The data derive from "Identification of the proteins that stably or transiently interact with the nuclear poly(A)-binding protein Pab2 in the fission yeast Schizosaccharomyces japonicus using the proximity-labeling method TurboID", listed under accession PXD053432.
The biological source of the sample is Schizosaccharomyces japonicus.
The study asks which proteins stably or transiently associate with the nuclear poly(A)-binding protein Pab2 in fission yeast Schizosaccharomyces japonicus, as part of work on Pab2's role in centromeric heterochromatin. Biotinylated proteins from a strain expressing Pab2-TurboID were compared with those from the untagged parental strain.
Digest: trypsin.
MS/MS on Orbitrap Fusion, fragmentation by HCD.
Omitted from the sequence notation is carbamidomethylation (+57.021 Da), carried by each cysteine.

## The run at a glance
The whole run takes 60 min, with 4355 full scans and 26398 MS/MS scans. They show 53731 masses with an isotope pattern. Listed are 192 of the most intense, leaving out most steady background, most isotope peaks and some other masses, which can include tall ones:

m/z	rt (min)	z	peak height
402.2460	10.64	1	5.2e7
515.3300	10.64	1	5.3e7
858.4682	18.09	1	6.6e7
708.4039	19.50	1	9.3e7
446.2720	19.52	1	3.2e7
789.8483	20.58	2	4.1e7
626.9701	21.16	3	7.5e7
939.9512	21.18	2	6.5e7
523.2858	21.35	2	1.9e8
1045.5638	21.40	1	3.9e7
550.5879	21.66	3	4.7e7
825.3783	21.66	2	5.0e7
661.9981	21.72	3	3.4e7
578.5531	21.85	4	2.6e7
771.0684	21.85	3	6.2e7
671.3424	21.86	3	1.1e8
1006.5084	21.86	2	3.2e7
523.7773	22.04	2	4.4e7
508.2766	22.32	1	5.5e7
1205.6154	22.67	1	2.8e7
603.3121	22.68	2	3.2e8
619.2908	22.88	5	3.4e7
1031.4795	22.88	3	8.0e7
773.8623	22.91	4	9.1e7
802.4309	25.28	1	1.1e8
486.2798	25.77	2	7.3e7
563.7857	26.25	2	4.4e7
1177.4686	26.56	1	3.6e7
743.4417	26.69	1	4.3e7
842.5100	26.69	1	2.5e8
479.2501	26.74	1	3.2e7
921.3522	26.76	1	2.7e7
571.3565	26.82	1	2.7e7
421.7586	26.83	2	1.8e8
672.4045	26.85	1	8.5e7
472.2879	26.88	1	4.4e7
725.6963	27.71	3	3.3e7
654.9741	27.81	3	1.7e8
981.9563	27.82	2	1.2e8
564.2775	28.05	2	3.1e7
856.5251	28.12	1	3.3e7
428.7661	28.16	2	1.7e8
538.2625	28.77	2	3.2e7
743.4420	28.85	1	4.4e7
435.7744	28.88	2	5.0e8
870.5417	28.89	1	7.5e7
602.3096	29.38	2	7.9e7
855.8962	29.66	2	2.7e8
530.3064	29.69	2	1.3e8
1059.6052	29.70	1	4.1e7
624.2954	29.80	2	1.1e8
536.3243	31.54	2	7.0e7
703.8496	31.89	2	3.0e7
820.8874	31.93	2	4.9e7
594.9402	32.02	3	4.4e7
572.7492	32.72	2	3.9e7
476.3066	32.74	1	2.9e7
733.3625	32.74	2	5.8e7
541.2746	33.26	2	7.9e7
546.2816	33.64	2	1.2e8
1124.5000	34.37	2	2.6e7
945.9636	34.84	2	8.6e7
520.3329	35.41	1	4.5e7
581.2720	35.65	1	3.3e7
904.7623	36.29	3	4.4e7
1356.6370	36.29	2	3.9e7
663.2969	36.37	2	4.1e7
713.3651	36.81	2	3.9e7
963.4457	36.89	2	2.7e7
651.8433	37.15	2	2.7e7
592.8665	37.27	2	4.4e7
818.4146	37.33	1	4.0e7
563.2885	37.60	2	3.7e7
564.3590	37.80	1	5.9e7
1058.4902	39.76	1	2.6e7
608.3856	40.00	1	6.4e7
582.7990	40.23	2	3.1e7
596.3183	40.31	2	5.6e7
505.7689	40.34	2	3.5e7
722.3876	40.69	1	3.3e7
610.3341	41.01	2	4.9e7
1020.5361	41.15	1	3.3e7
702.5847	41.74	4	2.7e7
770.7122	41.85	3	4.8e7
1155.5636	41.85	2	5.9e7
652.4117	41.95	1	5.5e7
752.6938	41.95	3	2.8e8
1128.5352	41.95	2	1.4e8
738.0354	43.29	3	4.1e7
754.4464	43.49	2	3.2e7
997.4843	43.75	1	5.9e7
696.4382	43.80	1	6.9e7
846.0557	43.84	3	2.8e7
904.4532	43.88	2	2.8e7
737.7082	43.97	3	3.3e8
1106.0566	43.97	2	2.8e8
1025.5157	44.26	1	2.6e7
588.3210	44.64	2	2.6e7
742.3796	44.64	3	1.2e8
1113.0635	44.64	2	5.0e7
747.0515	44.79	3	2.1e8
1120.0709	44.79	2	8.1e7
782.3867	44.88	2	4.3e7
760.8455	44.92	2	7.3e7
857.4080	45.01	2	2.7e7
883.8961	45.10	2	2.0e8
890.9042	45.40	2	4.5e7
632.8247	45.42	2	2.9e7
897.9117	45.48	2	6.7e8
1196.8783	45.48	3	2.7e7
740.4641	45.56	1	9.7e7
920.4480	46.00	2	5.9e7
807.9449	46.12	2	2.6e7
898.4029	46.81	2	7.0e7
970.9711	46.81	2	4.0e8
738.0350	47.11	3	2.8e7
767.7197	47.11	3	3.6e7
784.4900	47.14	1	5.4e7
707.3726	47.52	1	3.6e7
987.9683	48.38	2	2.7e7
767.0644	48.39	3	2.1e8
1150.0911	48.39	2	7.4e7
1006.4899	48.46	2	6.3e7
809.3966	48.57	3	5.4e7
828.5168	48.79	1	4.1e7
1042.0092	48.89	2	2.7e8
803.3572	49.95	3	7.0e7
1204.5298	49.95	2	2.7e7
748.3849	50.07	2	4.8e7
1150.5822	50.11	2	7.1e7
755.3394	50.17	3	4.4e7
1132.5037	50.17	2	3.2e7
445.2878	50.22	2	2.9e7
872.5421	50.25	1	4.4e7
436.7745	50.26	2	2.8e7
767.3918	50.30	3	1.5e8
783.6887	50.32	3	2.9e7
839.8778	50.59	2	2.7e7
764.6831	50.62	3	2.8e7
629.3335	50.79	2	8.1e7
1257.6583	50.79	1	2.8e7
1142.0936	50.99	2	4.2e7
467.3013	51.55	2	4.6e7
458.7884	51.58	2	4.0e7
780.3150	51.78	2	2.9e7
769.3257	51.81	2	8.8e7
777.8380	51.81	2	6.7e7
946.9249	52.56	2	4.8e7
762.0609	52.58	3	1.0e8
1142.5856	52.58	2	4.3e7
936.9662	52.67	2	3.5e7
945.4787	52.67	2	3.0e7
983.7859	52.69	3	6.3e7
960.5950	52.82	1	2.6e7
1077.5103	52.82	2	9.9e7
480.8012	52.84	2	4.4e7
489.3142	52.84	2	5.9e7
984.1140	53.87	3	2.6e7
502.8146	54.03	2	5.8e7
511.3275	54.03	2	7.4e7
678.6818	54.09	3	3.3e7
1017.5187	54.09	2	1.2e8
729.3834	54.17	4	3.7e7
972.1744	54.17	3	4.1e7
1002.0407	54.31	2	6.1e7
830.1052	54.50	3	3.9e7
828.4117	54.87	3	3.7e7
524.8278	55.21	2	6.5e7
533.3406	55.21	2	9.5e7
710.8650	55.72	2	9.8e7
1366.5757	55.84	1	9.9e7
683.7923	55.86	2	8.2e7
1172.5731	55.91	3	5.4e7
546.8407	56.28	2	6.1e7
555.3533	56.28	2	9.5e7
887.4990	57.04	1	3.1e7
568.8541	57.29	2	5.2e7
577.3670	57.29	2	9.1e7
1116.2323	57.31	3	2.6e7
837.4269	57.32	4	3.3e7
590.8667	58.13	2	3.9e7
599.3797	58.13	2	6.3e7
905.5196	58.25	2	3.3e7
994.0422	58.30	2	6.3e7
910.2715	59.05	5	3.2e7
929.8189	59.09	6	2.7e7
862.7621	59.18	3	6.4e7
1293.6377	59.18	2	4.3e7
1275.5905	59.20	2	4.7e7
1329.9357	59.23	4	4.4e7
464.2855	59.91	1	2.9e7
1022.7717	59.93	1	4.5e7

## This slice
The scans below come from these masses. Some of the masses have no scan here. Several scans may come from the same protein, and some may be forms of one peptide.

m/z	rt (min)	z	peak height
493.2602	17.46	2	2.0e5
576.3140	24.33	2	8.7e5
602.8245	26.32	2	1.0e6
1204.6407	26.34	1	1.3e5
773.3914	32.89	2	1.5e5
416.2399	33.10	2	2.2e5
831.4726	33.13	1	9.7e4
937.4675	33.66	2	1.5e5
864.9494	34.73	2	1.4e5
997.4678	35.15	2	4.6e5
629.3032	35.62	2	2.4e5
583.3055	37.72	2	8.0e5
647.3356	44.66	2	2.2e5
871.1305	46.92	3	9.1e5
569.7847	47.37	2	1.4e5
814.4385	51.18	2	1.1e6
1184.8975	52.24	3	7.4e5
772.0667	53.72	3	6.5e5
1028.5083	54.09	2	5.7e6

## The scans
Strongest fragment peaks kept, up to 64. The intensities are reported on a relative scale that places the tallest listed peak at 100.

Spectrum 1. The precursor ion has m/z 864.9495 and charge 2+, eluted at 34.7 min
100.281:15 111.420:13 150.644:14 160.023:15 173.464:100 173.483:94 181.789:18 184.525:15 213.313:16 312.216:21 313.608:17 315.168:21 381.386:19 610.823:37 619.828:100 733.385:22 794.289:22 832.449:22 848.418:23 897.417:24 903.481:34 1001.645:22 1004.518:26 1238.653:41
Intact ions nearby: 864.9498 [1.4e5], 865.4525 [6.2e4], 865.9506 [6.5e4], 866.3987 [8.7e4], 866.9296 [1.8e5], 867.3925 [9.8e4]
Likeliest peptide: YVLDPHTAVGVEATTR (prob. 90%)
Source protein: Threonine synthase (SJAG_00432, B6JVL7)
Identified fragments:
- 610.823: y12-18^2
- 619.828: y12^2
- 733.385: y7
- 832.449: y8
- 903.481: y9
- 1004.518: y10
- 1238.653: y12

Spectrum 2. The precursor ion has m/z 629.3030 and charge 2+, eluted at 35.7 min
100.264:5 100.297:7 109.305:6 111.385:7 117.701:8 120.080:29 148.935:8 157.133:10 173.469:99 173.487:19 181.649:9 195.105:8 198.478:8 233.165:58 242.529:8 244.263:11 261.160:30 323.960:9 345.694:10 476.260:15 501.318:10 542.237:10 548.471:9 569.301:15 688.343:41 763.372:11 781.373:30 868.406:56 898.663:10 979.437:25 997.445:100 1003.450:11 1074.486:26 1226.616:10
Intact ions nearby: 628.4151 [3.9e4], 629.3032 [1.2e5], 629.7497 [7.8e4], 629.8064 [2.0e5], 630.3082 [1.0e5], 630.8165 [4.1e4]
Likeliest peptide: FLESPDFSTSK (prob. 90%)
Source protein: Serine/threonine-protein phosphatase 2A 56 kDa regulatory subunit (par2, B6K406)
Identified fragments:
- 120.080: imm(F)
- 233.165: a2
- 261.160: b2
- 781.373: y7
- 868.406: y8
- 979.437: y9-18
- 997.445: y9

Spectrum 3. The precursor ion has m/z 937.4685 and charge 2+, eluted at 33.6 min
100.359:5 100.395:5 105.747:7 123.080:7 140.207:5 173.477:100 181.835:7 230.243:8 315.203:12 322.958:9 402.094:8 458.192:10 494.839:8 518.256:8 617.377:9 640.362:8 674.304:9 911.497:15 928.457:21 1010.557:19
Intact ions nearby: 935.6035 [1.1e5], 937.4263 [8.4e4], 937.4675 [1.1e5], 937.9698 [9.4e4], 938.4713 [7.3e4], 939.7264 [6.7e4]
Likeliest peptide: EAGAEGTTFVSLSTAHPAK (prob. 60%)
Source protein: Threonine synthase (SJAG_00432, B6JVL7), if the peptide is right
Identified fragments:
- 315.203: y3
- 458.192: b5
- 911.497: y9
- 928.457: prec-18^2
- 1010.557: y10

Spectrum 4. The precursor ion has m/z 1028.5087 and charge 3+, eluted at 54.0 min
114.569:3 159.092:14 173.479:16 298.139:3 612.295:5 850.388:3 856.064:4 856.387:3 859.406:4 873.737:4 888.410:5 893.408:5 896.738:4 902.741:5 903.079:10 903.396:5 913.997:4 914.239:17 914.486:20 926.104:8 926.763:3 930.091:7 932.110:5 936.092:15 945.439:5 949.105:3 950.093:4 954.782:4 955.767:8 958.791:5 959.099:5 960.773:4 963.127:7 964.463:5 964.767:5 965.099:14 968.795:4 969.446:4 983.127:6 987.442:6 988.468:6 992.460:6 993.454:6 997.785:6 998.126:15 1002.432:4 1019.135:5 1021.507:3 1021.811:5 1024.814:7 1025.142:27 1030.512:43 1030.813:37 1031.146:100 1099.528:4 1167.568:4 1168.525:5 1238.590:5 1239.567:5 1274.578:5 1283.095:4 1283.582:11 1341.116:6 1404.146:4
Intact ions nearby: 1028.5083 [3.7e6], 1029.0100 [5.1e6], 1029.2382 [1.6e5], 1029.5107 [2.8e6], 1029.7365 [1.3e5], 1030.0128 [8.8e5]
Likeliest peptide: unknown

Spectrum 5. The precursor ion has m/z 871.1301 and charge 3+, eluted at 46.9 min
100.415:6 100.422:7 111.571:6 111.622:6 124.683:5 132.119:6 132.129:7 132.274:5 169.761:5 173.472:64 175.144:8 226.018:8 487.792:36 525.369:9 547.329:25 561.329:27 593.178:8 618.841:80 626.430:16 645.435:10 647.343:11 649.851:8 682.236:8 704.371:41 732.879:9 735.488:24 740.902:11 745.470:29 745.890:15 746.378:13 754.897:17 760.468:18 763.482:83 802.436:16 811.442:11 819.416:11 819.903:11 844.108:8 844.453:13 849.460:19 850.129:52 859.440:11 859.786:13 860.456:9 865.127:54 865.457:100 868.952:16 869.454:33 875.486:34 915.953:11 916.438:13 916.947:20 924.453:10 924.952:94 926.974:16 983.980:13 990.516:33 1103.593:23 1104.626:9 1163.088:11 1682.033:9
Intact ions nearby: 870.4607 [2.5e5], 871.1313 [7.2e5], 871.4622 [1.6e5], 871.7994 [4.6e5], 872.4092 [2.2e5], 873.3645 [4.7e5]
Likeliest peptide: IFSDSLAFNPAKDTLVDAEGKPFK picked at isotope +1 (prob. 45%); else NVPIRPEATSRTLTRVGENNEEK picked at isotope +1 (prob. 15%)
The evidence is split between these peptides.
Source protein: Aconitate hydratase, mitochondrial (aco2, B6JYG8), if the peptide is right
Identified fragments for the leading candidate:
- 860.456: b16^2
- 865.127: prec-17^3
- 865.457: y16^2
- 990.516: y9
- 1103.593: y10

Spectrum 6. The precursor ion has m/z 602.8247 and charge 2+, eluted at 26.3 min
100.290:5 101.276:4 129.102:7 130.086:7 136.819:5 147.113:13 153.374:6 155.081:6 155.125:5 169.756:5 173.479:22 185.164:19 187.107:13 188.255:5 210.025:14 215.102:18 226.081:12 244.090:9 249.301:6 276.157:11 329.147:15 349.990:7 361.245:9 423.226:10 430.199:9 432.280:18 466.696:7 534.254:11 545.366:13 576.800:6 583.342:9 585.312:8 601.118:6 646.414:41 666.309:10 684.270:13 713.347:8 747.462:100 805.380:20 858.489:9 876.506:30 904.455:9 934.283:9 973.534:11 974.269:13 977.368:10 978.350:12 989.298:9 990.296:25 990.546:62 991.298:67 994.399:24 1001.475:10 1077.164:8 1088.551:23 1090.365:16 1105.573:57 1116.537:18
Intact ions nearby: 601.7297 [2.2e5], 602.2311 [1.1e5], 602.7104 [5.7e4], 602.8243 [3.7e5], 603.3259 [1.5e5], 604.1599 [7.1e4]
Likeliest peptide: VDNETTIATIK (prob. 99%)
Source protein: Threonine synthase (SJAG_00432, B6JVL7)
Identified fragments:
- 129.102: y1-18
- 130.086: y1-17
- 147.113: y1
- 187.107: a2
- 215.102: b2
- 226.081: int(NE-18)
- 244.090: int(NE)
- 329.147: b3
- 361.245: y3
- 432.280: y4
- 545.366: y5
- 646.414: y6
- 747.462: y7
- 858.489: y8-18
- 876.506: y8
- 990.546: y9
- 1088.551: y10-17
- 1105.573: y10

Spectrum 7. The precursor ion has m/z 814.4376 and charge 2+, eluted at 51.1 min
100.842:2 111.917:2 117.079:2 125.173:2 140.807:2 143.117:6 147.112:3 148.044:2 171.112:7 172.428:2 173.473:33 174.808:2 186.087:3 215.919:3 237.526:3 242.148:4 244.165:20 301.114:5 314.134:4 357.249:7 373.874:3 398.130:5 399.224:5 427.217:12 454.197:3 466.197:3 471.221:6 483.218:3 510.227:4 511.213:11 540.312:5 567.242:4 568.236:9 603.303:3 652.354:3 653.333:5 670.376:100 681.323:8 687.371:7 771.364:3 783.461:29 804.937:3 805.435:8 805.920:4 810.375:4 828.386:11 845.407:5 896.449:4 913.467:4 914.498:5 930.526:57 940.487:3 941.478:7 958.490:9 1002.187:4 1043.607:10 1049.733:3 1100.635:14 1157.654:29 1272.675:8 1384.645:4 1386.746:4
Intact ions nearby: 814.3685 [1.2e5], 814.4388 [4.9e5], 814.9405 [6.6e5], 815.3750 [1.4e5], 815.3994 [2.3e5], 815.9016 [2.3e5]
Likeliest peptide: GLANDGGLFIPSEIPK (prob. 99%)
Source protein: Threonine synthase (SJAG_00432, B6JVL7)
Identified fragments:
- 143.117: a2
- 147.112: y1
- 171.112: b2
- 186.087: int(AN)
- 242.148: b3
- 244.165: y2
- 301.114: int(AND)
- 314.134: int(PSE)
- 357.249: y3
- 427.217: int(IPSE)
- 454.197: b5-17
- 471.221: b5
- 510.227: b6-18
- 511.213: b6-17
- 567.242: b7-18
- 568.236: b7-17
- 652.354: y6-18
- 670.376: y6
- 681.323: b8-17
- 783.461: y7
- 805.435: prec-18^2
- 805.920: prec-17^2
- 828.386: b9-17
- 845.407: b9
- 930.526: y8
- 940.487: b10-18
- 941.478: b10-17
- 958.490: b10
- 1043.607: y9
- 1100.635: y10
- 1157.654: y11
- 1272.675: y12
- 1386.746: y13

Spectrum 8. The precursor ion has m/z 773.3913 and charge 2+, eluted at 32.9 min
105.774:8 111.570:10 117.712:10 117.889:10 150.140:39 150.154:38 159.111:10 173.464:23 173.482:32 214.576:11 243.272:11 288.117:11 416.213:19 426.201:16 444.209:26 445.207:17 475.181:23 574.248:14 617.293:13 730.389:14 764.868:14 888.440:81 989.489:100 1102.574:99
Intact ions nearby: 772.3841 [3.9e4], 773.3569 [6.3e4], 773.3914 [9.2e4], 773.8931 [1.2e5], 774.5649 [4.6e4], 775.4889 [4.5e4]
Likeliest peptide: TGEGVITGTIEEPSR (prob. 90%)
Source protein: Amino acid permease (SJAG_03829, B6K561)
Identified fragments:
- 288.117: b3
- 416.213: y7^2
- 426.201: b5-18
- 444.209: b5
- 617.293: y5
- 888.440: y8
- 989.489: y9
- 1102.574: y10

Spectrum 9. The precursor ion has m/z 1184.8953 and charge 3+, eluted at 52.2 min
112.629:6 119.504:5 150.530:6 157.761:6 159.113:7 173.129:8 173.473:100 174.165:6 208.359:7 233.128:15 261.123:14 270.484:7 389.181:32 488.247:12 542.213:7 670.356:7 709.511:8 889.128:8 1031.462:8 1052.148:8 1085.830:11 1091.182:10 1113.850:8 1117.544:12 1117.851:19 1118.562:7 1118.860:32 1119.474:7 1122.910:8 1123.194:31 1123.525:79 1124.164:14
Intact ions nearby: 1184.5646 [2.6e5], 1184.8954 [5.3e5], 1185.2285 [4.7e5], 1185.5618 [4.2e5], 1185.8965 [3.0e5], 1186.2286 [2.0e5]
Likeliest peptide: none found

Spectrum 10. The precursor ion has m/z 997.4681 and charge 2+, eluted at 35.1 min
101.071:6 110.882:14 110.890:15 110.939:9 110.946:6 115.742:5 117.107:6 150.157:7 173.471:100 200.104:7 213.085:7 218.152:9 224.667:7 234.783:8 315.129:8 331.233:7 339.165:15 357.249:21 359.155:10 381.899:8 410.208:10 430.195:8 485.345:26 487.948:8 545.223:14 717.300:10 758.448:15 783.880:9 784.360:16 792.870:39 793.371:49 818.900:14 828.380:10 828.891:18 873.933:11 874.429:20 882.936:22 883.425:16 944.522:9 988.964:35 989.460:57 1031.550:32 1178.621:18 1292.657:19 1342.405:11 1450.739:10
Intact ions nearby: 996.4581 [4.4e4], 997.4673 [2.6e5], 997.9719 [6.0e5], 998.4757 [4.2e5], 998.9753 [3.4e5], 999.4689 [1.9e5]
Likeliest peptide: [Gln->pyro-Glu]-QQVAPNHTDSEACEILAK (prob. 50%)
Source protein: Threonine synthase (SJAG_00432, B6JVL7), if the peptide is right
Identified fragments:
- 101.071: imm(Q)
- 218.152: y2
- 331.233: y3
- 339.165: b3
- 410.208: b4
- 783.880: y14-18^2
- 784.360: y14-17^2
- 792.870: y14^2
- 793.371: y14^2 isotope
- 828.380: y15^2
- 988.964: prec-17^2
- 989.460: prec-17^2 isotope

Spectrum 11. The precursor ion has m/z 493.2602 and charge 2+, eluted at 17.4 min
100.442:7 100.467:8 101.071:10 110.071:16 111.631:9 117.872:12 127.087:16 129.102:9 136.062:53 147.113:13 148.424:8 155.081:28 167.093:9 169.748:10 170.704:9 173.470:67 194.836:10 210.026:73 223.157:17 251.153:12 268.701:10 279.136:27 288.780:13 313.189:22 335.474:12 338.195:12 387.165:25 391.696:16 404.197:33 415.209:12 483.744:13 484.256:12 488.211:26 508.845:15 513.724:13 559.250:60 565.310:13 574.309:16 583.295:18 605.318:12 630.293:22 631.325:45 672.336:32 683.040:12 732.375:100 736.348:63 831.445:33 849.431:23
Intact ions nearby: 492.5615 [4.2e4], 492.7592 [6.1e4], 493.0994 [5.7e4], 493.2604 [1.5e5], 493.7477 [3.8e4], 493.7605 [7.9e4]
Likeliest peptide: GPVTGPVCAK (prob. 99%)
Source protein: Threonine synthase (SJAG_00432, B6JVL7)
Identified fragments:
- 127.087: a2
- 129.102: y1-18
- 147.113: y1
- 155.081: b2
- 484.256: prec-18^2
- 574.309: y5
- 631.325: y6
- 732.375: y7
- 831.445: y8

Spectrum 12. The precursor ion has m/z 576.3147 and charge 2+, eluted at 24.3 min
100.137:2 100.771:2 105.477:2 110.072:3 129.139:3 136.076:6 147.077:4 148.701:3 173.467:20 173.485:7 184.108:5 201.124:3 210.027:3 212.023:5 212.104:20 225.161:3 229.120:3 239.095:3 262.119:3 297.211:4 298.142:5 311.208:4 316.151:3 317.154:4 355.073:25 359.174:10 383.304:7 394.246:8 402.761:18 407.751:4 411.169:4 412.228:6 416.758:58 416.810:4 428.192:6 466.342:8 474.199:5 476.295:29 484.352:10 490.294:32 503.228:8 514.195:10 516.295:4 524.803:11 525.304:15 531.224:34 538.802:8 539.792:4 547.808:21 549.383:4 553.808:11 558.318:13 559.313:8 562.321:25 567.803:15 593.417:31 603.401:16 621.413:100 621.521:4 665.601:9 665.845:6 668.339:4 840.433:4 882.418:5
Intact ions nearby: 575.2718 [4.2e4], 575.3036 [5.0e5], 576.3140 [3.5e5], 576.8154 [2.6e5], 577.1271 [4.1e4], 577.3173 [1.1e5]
Likeliest peptide: unknown

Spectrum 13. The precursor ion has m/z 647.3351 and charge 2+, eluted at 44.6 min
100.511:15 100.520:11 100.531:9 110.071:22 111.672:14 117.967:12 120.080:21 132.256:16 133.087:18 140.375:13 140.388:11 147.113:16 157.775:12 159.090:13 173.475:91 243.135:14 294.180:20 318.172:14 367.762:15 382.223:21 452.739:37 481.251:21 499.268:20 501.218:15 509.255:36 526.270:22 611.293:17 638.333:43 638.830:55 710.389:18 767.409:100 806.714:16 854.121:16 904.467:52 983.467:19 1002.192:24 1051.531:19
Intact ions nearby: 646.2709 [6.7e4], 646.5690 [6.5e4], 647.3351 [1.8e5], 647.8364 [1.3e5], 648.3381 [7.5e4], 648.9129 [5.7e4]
Likeliest peptide: ELFHGPTFAFK (prob. 99%)
Source protein: Threonine synthase (SJAG_00432, B6JVL7)
Identified fragments:
- 110.071: imm(H)
- 120.080: imm(F)
- 147.113: y1
- 243.135: b2
- 294.180: y2
- 452.739: y8^2
- 509.255: b4-18
- 526.270: y9^2
- 638.333: prec-18^2
- 638.830: prec-17^2
- 710.389: y6
- 767.409: y7
- 904.467: y8
- 1051.531: y9

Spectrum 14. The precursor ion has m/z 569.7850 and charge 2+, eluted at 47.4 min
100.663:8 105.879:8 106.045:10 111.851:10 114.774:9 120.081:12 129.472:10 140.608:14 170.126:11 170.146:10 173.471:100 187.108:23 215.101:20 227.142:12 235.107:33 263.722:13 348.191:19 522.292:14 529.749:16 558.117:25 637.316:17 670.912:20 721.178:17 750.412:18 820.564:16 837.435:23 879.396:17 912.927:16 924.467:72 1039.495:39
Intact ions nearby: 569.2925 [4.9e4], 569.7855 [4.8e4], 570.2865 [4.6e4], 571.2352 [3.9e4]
Likeliest peptide: VDSSLDDLFK (prob. 99%)
Source protein: Nucleolar protein 12 (nop12, B6JVV0)
Identified fragments:
- 120.081: imm(F)
- 187.108: a2
- 215.101: b2
- 522.292: y4
- 637.316: y5
- 837.435: y7
- 924.467: y8
- 1039.495: y9

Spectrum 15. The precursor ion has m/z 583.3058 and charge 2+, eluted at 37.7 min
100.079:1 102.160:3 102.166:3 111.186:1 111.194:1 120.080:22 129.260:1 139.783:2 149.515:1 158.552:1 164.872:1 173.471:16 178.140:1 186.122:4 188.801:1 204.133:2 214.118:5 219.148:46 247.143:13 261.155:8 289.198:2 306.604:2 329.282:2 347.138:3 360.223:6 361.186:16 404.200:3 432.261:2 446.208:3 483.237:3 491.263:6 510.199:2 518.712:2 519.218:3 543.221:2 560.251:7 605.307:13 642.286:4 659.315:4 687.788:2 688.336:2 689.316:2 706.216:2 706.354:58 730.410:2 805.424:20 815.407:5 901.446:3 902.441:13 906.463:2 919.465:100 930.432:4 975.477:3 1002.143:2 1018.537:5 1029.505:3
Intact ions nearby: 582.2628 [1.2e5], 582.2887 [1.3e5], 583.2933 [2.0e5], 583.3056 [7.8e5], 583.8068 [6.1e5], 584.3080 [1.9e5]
Likeliest peptide: FVNVTNMVGGK (prob. 99%)
Source protein: 40S ribosomal protein S30 (rps3001, B6K095)
Identified fragments:
- 120.080: imm(F)
- 186.122: y2-18
- 204.133: y2
- 214.118: int(VN)
- 219.148: a2
- 247.143: b2
- 261.155: y3
- 347.138: int(TNM)
- 360.223: y4
- 361.186: b3
- 446.208: int(VTNM)
- 491.263: y5
- 605.307: y6
- 688.336: y7-18
- 706.354: y7
- 805.424: y8
- 901.446: y9-18
- 902.441: y9-17
- 919.465: y9
- 1018.537: y10

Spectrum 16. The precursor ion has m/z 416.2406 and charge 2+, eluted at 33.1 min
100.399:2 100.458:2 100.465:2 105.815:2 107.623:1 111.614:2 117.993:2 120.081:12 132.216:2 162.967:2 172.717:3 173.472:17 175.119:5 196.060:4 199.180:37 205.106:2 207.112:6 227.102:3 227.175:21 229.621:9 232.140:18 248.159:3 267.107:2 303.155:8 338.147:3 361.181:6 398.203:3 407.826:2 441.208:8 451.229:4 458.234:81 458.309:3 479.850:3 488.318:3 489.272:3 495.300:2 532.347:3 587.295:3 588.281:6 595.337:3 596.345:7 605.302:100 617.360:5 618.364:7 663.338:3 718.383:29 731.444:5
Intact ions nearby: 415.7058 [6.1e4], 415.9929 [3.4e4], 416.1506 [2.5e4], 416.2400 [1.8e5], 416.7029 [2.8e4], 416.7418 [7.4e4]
Likeliest peptide: ILFPEGR (prob. 99%)
Source protein: Threonine synthase (SJAG_00432, B6JVL7)
Identified fragments:
- 120.081: imm(F)
- 175.119: y1
- 199.180: a2
- 227.102: int(PE)
- 227.175: b2
- 229.621: y4^2
- 232.140: y2
- 303.155: y5^2
- 361.181: y3
- 441.208: y4-17
- 458.234: y4
- 587.295: y5-18
- 588.281: y5-17
- 605.302: y5
- 718.383: y6

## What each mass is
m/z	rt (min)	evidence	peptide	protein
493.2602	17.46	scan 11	GPVTGPVCAK	Threonine synthase (B6JVL7)
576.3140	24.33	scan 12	unknown	-
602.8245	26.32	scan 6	VDNETTIATIK	Threonine synthase (B6JVL7)
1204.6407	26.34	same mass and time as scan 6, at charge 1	VDNETTIATIK	Threonine synthase (B6JVL7)
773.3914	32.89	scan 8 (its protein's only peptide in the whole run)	TGEGVITGTIEEPSR	Amino acid permease (B6K561) (rests on one peptide)
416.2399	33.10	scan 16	ILFPEGR	Threonine synthase (B6JVL7)
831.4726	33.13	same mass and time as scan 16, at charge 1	ILFPEGR	Threonine synthase (B6JVL7)
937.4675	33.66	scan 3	EAGAEGTTFVSLSTAHPAK (uncertain)	Threonine synthase (B6JVL7), if the peptide is right
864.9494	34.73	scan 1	YVLDPHTAVGVEATTR	Threonine synthase (B6JVL7)
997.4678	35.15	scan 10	[Gln->pyro-Glu]-QQVAPNHTDSEACEILAK (only a guess)	Threonine synthase (B6JVL7), if the peptide is right
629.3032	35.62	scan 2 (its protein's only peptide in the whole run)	FLESPDFSTSK	par2 (rests on one peptide)
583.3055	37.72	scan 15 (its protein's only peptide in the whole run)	FVNVTNMVGGK	40S ribosomal protein S30 (B6K095) (rests on one peptide)
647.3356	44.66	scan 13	ELFHGPTFAFK	Threonine synthase (B6JVL7)
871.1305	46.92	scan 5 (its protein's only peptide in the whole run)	IFSDSLAFNPAKDTLVDAEGKPFK picked at isotope +1 (only a guess)	aco2, if the peptide is right (rests on one peptide)
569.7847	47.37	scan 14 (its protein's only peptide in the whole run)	VDSSLDDLFK	nop12 (rests on one peptide)
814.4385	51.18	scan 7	GLANDGGLFIPSEIPK	Threonine synthase (B6JVL7)
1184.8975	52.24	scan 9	unknown	-
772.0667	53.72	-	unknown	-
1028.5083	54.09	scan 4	unknown	-

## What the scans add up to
- Scans 1, 6, 7, 11, 13 and 16: 6 peptides of Threonine synthase (SJAG_00432, B6JVL7). These scans cover residues 26-41, 107-117, 175-181, 318-327, 399-409 and 417-432 of its 517 residues. Scans 3 and 10 may belong here too.